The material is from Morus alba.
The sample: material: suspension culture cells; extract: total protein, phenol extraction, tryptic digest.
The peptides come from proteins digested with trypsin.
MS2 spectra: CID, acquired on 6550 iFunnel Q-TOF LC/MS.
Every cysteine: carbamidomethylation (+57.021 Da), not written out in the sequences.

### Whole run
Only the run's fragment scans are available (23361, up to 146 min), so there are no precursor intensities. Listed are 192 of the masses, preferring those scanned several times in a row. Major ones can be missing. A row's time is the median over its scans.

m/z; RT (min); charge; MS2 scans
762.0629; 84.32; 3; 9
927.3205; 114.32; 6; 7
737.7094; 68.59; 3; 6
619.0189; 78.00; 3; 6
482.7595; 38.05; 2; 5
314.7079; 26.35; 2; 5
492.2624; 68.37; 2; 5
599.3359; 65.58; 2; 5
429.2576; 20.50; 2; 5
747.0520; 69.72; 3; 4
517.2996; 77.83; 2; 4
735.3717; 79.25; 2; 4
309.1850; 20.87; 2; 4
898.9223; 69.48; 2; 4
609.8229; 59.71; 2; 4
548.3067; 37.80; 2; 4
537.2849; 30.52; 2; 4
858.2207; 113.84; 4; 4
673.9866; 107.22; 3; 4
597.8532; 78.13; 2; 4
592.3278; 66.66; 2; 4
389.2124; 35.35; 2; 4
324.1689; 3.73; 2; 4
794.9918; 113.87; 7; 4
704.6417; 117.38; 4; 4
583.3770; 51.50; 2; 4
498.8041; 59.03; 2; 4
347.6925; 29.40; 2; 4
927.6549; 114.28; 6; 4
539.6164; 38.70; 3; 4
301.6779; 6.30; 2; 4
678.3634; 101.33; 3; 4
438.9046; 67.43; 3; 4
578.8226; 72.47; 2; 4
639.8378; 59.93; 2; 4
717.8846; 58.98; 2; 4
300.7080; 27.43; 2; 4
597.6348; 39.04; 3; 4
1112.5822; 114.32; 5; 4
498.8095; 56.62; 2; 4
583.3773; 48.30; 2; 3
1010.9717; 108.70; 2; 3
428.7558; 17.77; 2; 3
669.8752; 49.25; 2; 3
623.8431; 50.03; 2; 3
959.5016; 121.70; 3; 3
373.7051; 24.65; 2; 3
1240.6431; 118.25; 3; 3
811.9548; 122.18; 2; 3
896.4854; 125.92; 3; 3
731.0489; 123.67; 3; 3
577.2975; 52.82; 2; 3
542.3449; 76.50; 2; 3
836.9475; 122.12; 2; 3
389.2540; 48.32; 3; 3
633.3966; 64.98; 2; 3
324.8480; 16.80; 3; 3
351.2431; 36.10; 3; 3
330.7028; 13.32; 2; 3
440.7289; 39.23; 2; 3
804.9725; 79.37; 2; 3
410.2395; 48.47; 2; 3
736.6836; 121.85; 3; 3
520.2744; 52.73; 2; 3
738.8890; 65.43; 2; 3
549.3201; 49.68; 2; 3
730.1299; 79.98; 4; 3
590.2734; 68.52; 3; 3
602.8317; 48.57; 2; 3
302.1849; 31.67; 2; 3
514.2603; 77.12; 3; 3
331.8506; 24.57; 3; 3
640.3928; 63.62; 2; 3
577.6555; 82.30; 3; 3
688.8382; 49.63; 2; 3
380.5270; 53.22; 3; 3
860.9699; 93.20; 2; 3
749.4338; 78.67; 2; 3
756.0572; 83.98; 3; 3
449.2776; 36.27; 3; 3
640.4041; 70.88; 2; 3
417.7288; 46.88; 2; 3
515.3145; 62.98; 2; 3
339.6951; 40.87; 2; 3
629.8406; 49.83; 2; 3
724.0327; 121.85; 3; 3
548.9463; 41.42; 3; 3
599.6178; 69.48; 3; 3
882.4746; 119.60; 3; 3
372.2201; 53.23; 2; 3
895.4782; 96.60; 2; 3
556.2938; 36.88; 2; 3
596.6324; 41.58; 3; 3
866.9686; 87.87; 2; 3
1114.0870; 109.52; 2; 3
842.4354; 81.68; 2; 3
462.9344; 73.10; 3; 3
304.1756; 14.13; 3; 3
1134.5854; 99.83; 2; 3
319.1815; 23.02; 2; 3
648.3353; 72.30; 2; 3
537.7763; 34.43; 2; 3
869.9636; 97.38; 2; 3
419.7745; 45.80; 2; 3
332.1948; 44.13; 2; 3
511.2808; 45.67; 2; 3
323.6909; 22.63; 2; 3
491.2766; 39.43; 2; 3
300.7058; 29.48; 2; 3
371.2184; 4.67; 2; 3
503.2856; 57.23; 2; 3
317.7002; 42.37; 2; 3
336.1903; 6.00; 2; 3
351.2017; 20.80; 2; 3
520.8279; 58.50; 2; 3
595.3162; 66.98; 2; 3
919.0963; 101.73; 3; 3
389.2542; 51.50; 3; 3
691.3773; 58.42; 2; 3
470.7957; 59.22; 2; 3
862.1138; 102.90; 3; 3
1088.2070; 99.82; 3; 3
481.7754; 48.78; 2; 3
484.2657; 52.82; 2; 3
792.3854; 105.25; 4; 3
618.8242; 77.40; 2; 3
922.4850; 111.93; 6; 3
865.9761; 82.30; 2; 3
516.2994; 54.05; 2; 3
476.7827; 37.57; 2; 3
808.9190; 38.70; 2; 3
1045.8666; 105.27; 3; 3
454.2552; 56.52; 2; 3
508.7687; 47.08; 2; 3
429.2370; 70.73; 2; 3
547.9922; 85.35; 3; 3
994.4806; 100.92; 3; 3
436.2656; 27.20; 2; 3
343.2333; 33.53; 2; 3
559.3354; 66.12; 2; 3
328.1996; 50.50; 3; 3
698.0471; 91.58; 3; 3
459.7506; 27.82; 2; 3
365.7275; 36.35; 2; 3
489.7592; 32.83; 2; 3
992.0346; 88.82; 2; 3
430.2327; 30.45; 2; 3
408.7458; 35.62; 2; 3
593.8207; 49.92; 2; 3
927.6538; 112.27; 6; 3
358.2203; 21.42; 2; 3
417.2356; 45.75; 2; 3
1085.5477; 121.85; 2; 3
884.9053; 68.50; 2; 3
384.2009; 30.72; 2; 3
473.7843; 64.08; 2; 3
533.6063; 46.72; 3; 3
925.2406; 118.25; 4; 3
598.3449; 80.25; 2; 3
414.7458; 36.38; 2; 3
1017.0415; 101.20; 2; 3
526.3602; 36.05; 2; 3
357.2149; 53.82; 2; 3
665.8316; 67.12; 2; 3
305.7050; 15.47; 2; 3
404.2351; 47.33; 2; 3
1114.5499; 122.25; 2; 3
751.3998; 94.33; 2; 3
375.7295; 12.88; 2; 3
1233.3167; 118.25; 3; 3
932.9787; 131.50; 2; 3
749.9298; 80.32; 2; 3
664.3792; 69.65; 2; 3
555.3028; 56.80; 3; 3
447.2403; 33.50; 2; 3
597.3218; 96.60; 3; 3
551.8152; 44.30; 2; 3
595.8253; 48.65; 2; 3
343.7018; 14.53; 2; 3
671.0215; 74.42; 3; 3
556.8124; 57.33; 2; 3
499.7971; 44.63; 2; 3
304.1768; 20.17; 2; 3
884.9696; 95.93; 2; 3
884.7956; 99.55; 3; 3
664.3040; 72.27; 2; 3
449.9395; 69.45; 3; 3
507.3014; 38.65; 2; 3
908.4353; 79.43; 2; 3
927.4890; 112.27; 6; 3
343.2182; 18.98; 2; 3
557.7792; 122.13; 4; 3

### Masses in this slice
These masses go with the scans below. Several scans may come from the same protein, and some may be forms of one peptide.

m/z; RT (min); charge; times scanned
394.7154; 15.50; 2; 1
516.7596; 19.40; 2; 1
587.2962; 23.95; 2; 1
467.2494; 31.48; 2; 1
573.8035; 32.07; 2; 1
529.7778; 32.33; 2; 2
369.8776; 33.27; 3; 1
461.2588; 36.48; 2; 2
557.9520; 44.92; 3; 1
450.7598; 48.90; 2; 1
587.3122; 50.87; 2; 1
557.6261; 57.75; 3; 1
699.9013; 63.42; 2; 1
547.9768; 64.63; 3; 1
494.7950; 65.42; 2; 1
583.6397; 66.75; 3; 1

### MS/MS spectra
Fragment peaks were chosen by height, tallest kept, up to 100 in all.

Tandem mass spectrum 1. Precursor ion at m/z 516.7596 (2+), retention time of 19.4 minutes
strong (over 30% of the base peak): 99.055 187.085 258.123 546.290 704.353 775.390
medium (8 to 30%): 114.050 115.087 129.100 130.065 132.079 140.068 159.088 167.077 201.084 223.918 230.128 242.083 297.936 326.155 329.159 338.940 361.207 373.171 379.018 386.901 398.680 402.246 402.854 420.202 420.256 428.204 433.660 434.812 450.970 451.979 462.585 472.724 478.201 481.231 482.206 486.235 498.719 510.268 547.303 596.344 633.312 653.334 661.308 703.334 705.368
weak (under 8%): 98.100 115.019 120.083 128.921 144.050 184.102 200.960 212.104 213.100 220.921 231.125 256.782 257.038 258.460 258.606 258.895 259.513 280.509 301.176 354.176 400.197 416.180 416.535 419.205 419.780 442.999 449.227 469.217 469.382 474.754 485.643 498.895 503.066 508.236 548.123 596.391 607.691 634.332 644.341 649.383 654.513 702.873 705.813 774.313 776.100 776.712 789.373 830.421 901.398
Ions assigned: 449.23 [y4], 546.29 [y5 +P], 633.31 [y6 +S], 704.35 [y7 +A], 775.39 [y8 +A], 481.23 [y9(2+) +W], 258.12 [b2 +AW], 329.16 [b3 +A], 400.20 [b4 +A], 129.10 [y1-H2O], 472.72 [y9-NH3(2+)], 469.22 [b5-H2O], 230.13 [a2], 508.24 [precursor-NH3(2+)], 373.17 [internal SPST]
Proposed peptide: AWAASPSTNK (0.99)
From: Hsp70-binding protein 1 (L484_009458, W9RWP5, Morus notabilis)

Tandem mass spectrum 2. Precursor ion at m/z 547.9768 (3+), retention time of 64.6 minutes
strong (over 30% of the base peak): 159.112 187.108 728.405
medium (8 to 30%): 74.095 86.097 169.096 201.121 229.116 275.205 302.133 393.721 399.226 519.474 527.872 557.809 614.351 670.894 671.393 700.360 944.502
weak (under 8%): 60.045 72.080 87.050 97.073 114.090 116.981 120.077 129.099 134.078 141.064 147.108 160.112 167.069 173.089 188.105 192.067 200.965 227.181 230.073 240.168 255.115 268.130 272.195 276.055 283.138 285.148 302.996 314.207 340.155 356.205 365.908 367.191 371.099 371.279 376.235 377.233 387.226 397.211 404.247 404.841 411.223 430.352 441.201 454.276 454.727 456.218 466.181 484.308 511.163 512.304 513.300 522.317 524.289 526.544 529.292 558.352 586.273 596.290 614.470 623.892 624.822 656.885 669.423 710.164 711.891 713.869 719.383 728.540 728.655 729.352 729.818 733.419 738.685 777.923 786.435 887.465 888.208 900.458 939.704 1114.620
Ions assigned: 275.21 [y2 +KK], 404.25 [y3 +E], 786.44 [y7], 393.72 [y7(2+)], 944.50 [y9 +GT], 529.29 [y10(2+) +L], 1114.62 [y11 +G], 557.81 [y11(2+)], 614.35 [y12(2+) +L], 670.89 [y13(2+) +I], 728.41 [y14(2+) +D], 187.11 [b2 +SV], 302.13 [b3 +D], 387.23 [y3-NH3], 356.21 [y6-H2O(2+)], 169.10 [b2-H2O], 397.21 [b4-H2O], 60.05 [a1], 159.11 [a2], 229.12 [internal DI], 399.23 [internal DILG], 72.08 [immonium V], 86.10 [immonium L/I], 671.39 [y13(2+)+i]
Proposed peptide: SVDILGLGTGPEVEKK (0.99)
From: Leucine aminopeptidase 3 (L484_002874, W9RX96, Morus notabilis)

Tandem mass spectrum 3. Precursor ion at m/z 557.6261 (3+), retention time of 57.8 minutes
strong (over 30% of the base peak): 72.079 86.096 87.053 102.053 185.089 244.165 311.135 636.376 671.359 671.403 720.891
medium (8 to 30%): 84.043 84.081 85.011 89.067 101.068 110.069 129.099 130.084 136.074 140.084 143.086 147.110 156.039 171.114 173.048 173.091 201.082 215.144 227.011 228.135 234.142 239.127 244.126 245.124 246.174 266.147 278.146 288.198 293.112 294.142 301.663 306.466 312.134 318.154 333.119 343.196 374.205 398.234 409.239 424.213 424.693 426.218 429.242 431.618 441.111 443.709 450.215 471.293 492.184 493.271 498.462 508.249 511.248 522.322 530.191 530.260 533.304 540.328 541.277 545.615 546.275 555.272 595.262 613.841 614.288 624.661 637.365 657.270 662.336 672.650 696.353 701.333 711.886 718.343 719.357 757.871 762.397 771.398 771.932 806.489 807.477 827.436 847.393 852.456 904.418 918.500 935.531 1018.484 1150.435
Ions assigned: 147.11 [y1 +K], 409.24 [y3 +YV], 522.32 [y4 +L], 636.38 [y5 +N], 806.49 [y7 +GL], 935.53 [y8 +E], 613.84 [y10(2+) +KY], 671.36 [y11(2+) +D], 720.89 [y12(2+) +V], 130.08 [y1-NH3], 918.50 [y8-NH3], 541.28 [y9-NH3(2+)], 711.89 [y12-H2O(2+)], 762.40 [y13-H2O(2+)], 555.27 [b5-H2O], 278.15 [b5-H2O(2+)], 718.34 [b6-H2O], 847.39 [b7-H2O], 424.69 [b7-NH3(2+)], 904.42 [b8-H2O], 1018.48 [b9-NH3], 343.20 [internal VDK], 72.08 [immonium V], 84.08 [immonium K-NH3], 86.10 [immonium L/I], 136.07 [immonium Y]
Proposed peptide: ETVDKYEGLNLYVK (0.99)
From: Polyadenylate-binding protein (L484_007218, W9QTQ3, Morus notabilis)

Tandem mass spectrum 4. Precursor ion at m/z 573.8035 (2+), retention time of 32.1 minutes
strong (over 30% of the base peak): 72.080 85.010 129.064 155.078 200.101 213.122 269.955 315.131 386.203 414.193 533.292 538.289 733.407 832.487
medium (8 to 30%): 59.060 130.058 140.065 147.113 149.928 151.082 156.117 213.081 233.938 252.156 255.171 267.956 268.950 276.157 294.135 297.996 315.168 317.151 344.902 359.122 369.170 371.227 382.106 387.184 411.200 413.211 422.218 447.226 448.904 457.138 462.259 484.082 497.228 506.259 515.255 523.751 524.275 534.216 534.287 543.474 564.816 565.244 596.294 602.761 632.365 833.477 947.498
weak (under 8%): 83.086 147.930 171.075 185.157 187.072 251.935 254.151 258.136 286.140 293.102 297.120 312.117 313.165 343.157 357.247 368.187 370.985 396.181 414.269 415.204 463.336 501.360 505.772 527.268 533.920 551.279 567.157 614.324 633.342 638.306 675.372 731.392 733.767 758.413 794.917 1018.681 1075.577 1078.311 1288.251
Ions assigned: 147.11 [y1 +K], 276.16 [y2 +E], 462.26 [y4 +SV], 533.29 [y5 +A], 632.37 [y6 +V], 733.41 [y7 +T], 832.49 [y8 +V], 947.50 [y9 +D], 1075.58 [y11 +GA], 538.29 [y11(2+)], 129.06 [b2 +AG], 200.10 [b3 +A], 315.13 [b4 +D], 414.19 [b5 +V], 515.26 [b6 +T], 614.32 [b7 +V], 297.12 [b4-H2O], 396.18 [b5-H2O], 497.23 [b6-H2O], 596.29 [b7-H2O], 386.20 [a5], 286.14 [internal ADV], 371.23 [internal VTVA], 72.08 [immonium V]
Proposed peptide: AGADVTVASVEK (0.99)
From: DJ-1/PfpI domain-containing protein (L484_018673, W9S9W0, Morus notabilis)

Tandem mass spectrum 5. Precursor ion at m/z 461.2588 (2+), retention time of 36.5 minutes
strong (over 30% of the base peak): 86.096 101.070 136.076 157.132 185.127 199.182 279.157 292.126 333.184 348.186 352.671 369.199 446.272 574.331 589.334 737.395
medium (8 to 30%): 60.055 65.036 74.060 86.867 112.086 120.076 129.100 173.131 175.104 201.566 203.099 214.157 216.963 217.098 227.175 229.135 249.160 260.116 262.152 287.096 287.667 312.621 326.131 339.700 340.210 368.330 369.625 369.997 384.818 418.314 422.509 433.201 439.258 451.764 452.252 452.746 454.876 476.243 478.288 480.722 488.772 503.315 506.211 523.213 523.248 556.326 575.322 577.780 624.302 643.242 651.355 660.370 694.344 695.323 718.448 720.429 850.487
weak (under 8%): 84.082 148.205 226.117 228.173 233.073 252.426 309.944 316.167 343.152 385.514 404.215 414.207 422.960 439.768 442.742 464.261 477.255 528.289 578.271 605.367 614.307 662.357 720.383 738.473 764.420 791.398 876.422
Ions assigned: 262.15 [y2 +SR], 333.18 [y3 +A], 446.27 [y4 +I], 574.33 [y5 +Q], 287.67 [y5(2+)], 737.40 [y6 +Y], 369.20 [y6(2+)], 850.49 [y7 +L], 185.13 [b2 +AL], 348.19 [b3 +Y], 476.24 [b4 +Q], 589.33 [b5 +I], 660.37 [b6 +A], 316.17 [y3-NH3], 556.33 [y5-H2O], 279.16 [y5-NH3(2+)], 157.13 [a2], 452.25 [precursor-H2O(2+)], 452.75 [precursor-NH3(2+)], 292.13 [internal YQ], 86.10 [immonium L/I], 101.07 [immonium Q], 112.09 [immonium R-NH3], 136.08 [immonium Y]
Proposed peptide: ALYQIASR (0.90)
From: KH domain-containing protein (L484_013579, W9QPS3, Morus notabilis)

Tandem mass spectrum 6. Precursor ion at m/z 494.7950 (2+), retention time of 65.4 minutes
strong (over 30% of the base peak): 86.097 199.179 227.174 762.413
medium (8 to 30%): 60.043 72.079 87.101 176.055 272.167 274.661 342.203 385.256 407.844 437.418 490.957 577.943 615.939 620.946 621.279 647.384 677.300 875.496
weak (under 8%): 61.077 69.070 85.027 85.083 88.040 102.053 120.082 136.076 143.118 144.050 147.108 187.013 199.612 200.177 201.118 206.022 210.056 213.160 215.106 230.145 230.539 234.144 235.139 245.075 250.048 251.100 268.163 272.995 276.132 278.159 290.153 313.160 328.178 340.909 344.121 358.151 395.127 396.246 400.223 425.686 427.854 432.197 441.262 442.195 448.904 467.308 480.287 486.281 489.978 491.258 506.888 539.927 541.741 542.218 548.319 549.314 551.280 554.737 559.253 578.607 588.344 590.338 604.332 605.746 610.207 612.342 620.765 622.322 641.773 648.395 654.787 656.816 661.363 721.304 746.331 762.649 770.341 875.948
Ions assigned: 272.17 [y2 +PR], 385.26 [y3 +I], 548.32 [y4 +Y], 274.66 [y4(2+)], 647.38 [y5 +V], 762.41 [y6 +D], 875.50 [y7 +L], 227.17 [b2 +IL], 342.20 [b3 +D], 604.33 [b5 +VY], 199.18 [a2], 486.28 [precursor-NH3(2+)], 72.08 [immonium V], 86.10 [immonium L/I], 88.04 [immonium D], 136.08 [immonium Y], 87.10 [immonium L/I+i]
Proposed peptide: ILDVYIPR (0.99)
From: Uncharacterized RNA-binding protein (L484_011062, W9QU11, Morus notabilis)

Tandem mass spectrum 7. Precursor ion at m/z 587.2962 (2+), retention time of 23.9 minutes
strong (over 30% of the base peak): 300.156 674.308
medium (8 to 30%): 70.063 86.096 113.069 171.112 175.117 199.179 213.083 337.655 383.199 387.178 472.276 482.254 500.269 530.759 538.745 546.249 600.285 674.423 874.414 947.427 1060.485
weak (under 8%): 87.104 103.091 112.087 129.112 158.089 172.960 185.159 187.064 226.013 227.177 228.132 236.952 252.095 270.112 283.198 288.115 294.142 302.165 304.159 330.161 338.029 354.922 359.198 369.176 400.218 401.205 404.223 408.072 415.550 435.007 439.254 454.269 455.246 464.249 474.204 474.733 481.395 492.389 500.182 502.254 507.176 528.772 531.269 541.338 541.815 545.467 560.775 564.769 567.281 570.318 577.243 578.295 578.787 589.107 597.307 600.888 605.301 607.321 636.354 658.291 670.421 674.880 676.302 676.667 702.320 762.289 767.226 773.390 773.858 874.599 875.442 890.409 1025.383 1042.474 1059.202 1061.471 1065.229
Ions assigned: 175.12 [y1 +R], 304.16 [y2 +E], 577.24 [y5 +GSE], 674.31 [y6 +P], 337.66 [y6(2+)], 773.39 [y7 +V], 874.41 [y8 +T], 1060.49 [y10 +GE], 530.76 [y10(2+)], 171.11 [b2 +IG], 300.16 [b3 +E], 401.21 [b4 +T], 500.27 [b5 +V], 158.09 [y1-NH3], 1042.47 [y10-H2O], 383.20 [b4-H2O], 482.25 [b5-H2O], 472.28 [a5], 578.30 [precursor-H2O(2+)], 578.79 [precursor-NH3(2+)], 288.12 [internal GET], 330.16 [internal ETV], 70.06 [immonium P], 86.10 [immonium L/I], 112.09 [immonium R-NH3], 129.11 [immonium R]
Proposed peptide: IGETVPGSEER (0.90)
From: KH domain-containing protein (L484_013579, W9QPS3, Morus notabilis)

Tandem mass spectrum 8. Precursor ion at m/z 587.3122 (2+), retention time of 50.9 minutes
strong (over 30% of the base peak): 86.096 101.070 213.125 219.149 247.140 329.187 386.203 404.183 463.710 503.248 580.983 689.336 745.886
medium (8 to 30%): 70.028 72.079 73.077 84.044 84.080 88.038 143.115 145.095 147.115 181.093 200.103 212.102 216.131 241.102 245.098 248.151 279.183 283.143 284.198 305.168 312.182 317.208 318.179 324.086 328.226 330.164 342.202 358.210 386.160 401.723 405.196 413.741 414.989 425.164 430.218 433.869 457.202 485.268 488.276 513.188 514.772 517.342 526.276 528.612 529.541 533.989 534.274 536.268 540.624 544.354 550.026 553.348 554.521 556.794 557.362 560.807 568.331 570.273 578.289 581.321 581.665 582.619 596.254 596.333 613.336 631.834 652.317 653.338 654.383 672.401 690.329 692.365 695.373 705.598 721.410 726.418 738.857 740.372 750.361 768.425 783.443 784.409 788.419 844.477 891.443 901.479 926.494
Ions assigned: 404.18 [y4], 503.25 [y5 +V], 689.34 [y6 +W], 788.42 [y7 +V], 901.48 [y8 +L], 386.20 [b4], 485.27 [b5 +V], 653.34 [b6-H2O], 578.29 [precursor-H2O(2+)], 72.08 [immonium V], 84.04 [immonium Q-NH3], 86.10 [immonium L/I], 88.04 [immonium D], 101.07 [immonium Q]
Proposed peptide: GSQLVWVGGDR (0.85)
From: Next to BRCA1 protein 1 (L484_002063, W9RJB5, Morus notabilis)

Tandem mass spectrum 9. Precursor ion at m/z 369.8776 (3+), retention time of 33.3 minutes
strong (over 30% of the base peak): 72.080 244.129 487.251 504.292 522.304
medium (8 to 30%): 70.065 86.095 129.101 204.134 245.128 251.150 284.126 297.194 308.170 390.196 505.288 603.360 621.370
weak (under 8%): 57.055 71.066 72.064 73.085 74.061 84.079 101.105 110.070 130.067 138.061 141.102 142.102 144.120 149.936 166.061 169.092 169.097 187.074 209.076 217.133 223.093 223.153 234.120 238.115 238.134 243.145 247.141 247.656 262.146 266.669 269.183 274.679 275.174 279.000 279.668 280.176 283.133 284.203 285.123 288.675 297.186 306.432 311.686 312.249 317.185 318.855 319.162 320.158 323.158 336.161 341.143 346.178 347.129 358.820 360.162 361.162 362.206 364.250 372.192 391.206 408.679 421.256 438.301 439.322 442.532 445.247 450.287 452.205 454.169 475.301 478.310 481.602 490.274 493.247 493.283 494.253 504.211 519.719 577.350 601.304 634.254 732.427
Ions assigned: 74.06 [y1(2+) +K], 204.13 [y2 +G], 319.16 [y3 +D], 390.20 [y4 +A], 487.25 [y5 +P], 244.13 [y5(2+)], 251.15 [b2 +IH], 308.17 [b3 +G], 421.26 [b4 +L], 522.30 [b5 +T], 621.37 [b6 +V], 129.10 [y1-H2O], 372.19 [y4-H2O], 504.29 [b5-H2O], 603.36 [b6-H2O], 223.15 [a2], 280.18 [a3], 141.10 [internal PA-CO], 169.10 [internal PA], 284.13 [internal PAD], 341.14 [internal PADG], 70.07 [immonium P], 72.08 [immonium V], 86.10 [immonium L/I], 110.07 [immonium H], 73.09 [immonium V+i]
Proposed peptide: IHGLTVPADGK (0.99)
From: aldehyde dehydrogenase (NAD(+)) (L484_014994, W9RMT5, Morus notabilis)

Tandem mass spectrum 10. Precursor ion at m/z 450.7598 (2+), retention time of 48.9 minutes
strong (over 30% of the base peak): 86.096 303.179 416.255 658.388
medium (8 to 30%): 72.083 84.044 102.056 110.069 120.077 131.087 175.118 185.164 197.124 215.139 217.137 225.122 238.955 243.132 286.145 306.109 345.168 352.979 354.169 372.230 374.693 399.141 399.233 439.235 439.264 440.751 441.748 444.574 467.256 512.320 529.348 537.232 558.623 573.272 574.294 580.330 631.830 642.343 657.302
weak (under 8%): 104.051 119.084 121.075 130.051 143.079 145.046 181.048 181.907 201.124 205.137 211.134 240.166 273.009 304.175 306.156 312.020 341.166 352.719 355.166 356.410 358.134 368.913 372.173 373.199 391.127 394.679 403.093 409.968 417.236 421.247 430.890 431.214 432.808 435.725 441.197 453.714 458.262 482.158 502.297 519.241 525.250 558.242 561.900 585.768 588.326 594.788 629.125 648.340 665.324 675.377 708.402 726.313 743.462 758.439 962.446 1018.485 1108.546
Ions assigned: 175.12 [y1 +R], 303.18 [y2 +Q], 416.26 [y3 +L], 529.35 [y4 +L], 658.39 [y5 +E], 243.13 [b2 +EL], 372.17 [b3 +E], 399.23 [y3-NH3], 512.32 [y4-NH3], 225.12 [b2-H2O], 354.17 [b3-H2O], 467.26 [b4-H2O], 580.33 [b5-H2O], 708.40 [b6-H2O], 102.06 [a1], 215.14 [a2], 441.75 [precursor-H2O(2+)], 84.04 [immonium E-H2O], 86.10 [immonium L/I]
Proposed peptide: ELELLQR (0.75) / ELELIQR (0.20)
From: Acyl-CoA-binding domain-containing protein (L484_002545, W9S9Z2, Morus notabilis)

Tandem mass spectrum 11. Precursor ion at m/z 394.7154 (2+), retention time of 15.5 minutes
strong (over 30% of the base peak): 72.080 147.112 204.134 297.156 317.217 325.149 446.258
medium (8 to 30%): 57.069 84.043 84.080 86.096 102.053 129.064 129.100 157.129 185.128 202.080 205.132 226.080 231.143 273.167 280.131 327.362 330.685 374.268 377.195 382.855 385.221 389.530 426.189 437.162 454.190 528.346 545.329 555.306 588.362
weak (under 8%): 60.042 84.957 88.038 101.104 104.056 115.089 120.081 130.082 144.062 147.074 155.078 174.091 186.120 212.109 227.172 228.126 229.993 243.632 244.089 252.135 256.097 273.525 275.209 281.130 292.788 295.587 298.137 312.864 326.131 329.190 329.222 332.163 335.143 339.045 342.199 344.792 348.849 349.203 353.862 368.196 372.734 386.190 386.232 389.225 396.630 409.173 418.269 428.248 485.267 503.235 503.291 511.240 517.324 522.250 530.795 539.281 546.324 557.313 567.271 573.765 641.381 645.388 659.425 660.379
Ions assigned: 147.11 [y1 +K], 204.13 [y2 +G], 317.22 [y3 +I], 446.26 [y4 +E], 545.33 [y5 +V], 273.17 [y5(2+)], 244.09 [b2 +EN], 129.10 [y1-H2O], 428.25 [y4-H2O], 226.08 [b2-H2O], 325.15 [b3-H2O], 326.13 [b3-NH3], 454.19 [b4-H2O], 567.27 [b5-H2O], 102.05 [a1], 342.20 [internal VEI], 72.08 [immonium V], 84.04 [immonium E-H2O], 84.08 [immonium K-NH3], 86.10 [immonium L/I]
Proposed peptide: ENVEIGK (0.90)
From: Pectinesterase (L484_012896, W9S4J9, Morus notabilis)

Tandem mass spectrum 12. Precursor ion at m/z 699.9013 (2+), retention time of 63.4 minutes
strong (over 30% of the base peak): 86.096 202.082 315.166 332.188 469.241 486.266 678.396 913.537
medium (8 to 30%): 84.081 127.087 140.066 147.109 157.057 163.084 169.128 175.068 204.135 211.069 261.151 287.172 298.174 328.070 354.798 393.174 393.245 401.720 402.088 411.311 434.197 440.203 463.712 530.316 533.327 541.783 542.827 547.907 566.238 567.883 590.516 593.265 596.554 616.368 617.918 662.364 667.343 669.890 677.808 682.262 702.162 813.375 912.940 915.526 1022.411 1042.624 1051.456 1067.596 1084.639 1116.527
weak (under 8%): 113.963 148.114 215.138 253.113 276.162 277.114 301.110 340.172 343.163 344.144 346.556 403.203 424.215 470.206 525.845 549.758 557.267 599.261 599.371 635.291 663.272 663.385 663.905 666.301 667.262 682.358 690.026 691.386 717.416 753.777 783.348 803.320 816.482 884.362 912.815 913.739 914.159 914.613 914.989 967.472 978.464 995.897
Ions assigned: 204.14 [y2 +GK], 261.15 [y3 +G], 616.37 [y6 +LEL], 717.42 [y7 +T], 816.48 [y8 +V], 913.54 [y9 +P], 1084.64 [y10 +K[Carbamyl]], 542.83 [y10(2+)], 599.37 [y11(2+) +L], 202.08 [b2 +SN], 315.17 [b3 +L], 486.27 [b4 +K[Carbamyl]], 1067.60 [y10-NH3], 469.24 [b4-NH3], 287.17 [a3], 691.39 [precursor-NH3(2+)], 298.17 [internal PVT], 84.08 [immonium K-NH3], 86.10 [immonium L/I]
Proposed peptide: SNLK[Carbamyl]PVTLELGGK (0.90)
From: aldehyde dehydrogenase (NAD(+)) (L484_014994, W9RMT5, Morus notabilis)

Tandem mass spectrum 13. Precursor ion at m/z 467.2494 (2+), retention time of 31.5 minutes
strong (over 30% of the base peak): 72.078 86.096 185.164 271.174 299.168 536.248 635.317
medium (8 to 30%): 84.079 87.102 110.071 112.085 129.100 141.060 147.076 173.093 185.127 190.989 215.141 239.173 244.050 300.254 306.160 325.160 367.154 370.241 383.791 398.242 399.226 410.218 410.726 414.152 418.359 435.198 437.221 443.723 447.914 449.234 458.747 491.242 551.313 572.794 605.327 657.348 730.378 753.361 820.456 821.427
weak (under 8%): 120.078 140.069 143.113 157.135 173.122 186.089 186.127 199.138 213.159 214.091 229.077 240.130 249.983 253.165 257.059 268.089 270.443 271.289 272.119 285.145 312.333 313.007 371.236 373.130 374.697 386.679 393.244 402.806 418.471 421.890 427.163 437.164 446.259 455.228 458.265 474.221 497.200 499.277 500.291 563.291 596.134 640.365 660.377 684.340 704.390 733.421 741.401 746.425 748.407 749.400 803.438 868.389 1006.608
Ions assigned: 306.16 [y2 +MR], 435.20 [y3 +E], 536.25 [y4 +T], 635.32 [y5 +V], 748.41 [y6 +I], 374.70 [y6(2+)], 410.22 [y7(2+) +A], 186.09 [b3 +GGA], 299.17 [b4 +I], 398.24 [b5 +V], 730.38 [y6-H2O], 271.17 [a4], 370.24 [a5], 72.08 [immonium V], 86.10 [immonium L/I]
Proposed peptide: GGAIVTEMR (0.90)
From: KH domain-containing protein (L484_013579, W9QPS3, Morus notabilis)

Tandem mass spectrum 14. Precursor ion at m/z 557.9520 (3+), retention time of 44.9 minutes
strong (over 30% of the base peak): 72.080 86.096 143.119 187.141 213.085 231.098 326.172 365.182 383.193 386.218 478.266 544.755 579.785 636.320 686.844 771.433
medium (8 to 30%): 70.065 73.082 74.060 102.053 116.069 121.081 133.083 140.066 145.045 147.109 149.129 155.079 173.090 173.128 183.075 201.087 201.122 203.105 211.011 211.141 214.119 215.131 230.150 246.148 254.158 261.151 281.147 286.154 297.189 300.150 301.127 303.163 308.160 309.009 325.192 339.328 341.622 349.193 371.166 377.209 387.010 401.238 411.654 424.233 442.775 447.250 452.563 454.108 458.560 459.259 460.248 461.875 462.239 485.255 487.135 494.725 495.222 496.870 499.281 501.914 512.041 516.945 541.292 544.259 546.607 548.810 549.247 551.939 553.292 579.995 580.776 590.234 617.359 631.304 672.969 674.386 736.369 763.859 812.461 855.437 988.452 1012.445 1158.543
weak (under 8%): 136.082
Ions assigned: 74.06 [y1(2+) +K], 459.26 [y4 +NPT], 631.30 [y6 +GD], 988.45 [y9 +GHY], 494.73 [y9(2+)], 544.26 [y10(2+) +V], 1158.54 [y11 +A], 579.79 [y11(2+)], 636.32 [y12(2+) +L], 686.84 [y13(2+) +T], 736.37 [y14(2+) +V], 201.09 [b2 +EA], 300.15 [b3 +V], 230.15 [y2-H2O], 116.07 [y2-NH3(2+)], 183.08 [b2-H2O], 383.19 [b4-H2O], 173.09 [a2], 551.94 [precursor-H2O(3+)], 70.07 [immonium P], 72.08 [immonium V], 86.10 [immonium L/I]
Proposed peptide: EAVTLAVGHYGDNPTK (0.99)
From: UBA domain-containing protein (L484_011477, W9RG95, Morus notabilis)

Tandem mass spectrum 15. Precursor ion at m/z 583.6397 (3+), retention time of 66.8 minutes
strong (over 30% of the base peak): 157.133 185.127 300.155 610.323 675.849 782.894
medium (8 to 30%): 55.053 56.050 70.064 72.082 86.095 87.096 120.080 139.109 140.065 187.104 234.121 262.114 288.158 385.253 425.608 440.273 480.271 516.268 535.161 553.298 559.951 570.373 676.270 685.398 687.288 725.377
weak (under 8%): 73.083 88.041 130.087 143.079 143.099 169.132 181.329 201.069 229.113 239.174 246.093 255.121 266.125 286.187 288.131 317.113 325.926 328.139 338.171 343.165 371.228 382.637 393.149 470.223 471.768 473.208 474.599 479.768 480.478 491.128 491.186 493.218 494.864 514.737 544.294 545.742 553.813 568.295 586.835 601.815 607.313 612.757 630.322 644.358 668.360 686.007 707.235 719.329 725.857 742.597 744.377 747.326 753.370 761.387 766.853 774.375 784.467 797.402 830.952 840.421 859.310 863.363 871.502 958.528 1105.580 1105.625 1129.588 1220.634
Ions assigned: 385.25 [y3 +PIR], 570.37 [y5 +GK], 685.40 [y6 +N[Deamidated]], 784.47 [y7 +V], 871.50 [y8 +S], 471.77 [y9(2+) +A], 675.85 [y12(2+) +M[Oxidation]NF], 725.38 [y13(2+) +V], 782.89 [y14(2+) +D], 185.13 [b2 +AL], 300.16 [b3 +D], 668.36 [y6-NH3], 774.38 [y14-NH3(2+)], 157.13 [a2], 70.06 [immonium P], 72.08 [immonium V], 86.10 [immonium L/I], 120.08 [immonium F]
Proposed peptide: ALDVM[Oxidation]NFASVN[Deamidated]GKPIR (0.99)
From: Polyadenylate-binding protein (L484_007218, W9QTQ3, Morus notabilis)

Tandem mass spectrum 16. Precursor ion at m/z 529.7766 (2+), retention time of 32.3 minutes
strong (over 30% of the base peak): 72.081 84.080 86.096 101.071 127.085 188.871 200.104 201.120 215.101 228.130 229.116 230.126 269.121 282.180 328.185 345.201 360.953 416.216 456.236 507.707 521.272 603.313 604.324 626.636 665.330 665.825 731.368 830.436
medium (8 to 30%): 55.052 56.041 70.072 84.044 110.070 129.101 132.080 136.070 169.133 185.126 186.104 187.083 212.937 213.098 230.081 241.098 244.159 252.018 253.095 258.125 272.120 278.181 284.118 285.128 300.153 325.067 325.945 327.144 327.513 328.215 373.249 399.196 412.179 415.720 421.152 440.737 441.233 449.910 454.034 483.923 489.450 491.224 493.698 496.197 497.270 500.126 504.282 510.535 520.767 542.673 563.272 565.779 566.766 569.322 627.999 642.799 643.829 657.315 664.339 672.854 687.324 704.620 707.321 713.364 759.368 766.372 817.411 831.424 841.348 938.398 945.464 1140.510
Ions assigned: 603.31 [y5], 731.37 [y6 +Q], 830.44 [y7 +V], 415.72 [y7(2+)], 945.46 [y8 +D], 229.12 [b2 +ID], 328.19 [b3 +V], 456.24 [b4 +Q], 569.32 [b5 +L], 129.10 [y1-H2O], 713.36 [y6-H2O], 201.12 [a2], 520.77 [precursor-H2O(2+)], 521.27 [precursor-NH3(2+)], 72.08 [immonium V], 84.04 [immonium Q-NH3], 84.08 [immonium K-NH3], 86.10 [immonium L/I], 101.07 [immonium Q]
Proposed peptide: IDVQLNNDK (0.95)
From: Next to BRCA1 protein 1 (L484_002063, W9RJB5, Morus notabilis)

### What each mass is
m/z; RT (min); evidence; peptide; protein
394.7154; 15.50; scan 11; ENVEIGK; Pectinesterase (W9S4J9)
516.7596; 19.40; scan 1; AWAASPSTNK; Hsp70-binding protein 1 (W9RWP5)
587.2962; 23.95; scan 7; IGETVPGSEER; KH domain-containing protein (W9QPS3)
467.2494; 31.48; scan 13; GGAIVTEMR; KH domain-containing protein (W9QPS3)
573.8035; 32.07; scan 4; AGADVTVASVEK; DJ-1/PfpI domain-containing protein (W9S9W0)
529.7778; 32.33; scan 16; IDVQLNNDK; Next to BRCA1 protein 1 (W9RJB5)
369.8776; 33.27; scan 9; IHGLTVPADGK; aldehyde dehydrogenase (NAD(+)) (W9RMT5)
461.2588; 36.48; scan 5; ALYQIASR; KH domain-containing protein (W9QPS3)
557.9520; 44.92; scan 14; EAVTLAVGHYGDNPTK; UBA domain-containing protein (W9RG95)
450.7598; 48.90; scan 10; ELELLQR (I or L uncertain); Acyl-CoA-binding domain-containing protein (W9S9Z2)
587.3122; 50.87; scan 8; GSQLVWVGGDR; Next to BRCA1 protein 1 (W9RJB5)
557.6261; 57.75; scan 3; ETVDKYEGLNLYVK; Polyadenylate-binding protein (W9QTQ3)
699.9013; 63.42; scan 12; SNLK[Carbamyl]PVTLELGGK; aldehyde dehydrogenase (NAD(+)) (W9RMT5)
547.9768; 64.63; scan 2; SVDILGLGTGPEVEKK; Leucine aminopeptidase 3 (W9RX96)
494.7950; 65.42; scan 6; ILDVYIPR; Uncharacterized RNA-binding protein (W9QU11)
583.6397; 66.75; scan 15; ALDVM[Oxidation]NFASVN[Deamidated]GKPIR; Polyadenylate-binding protein (W9QTQ3)

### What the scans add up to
- Scans 3 and 15: 2 peptides of Polyadenylate-binding protein (L484_007218, W9QTQ3, Morus notabilis). These scans cover residues 86-101 and 303-316 of its 647 residues.
- Scans 5, 7 and 13: 3 peptides of KH domain-containing protein (L484_013579, W9QPS3, Morus notabilis). These scans cover residues 78-88, 203-210 and 386-394 of its 667 residues.
- Scans 8 and 16: 2 peptides of Next to BRCA1 protein 1 (L484_002063, W9RJB5, Morus notabilis). These scans cover residues 84-92 and 485-495 of its 854 residues.
- Scans 9 and 12: 2 peptides of aldehyde dehydrogenase (NAD(+)) (L484_014994, W9RMT5, Morus notabilis). These scans cover residues 184-194 and 305-317 of its 546 residues.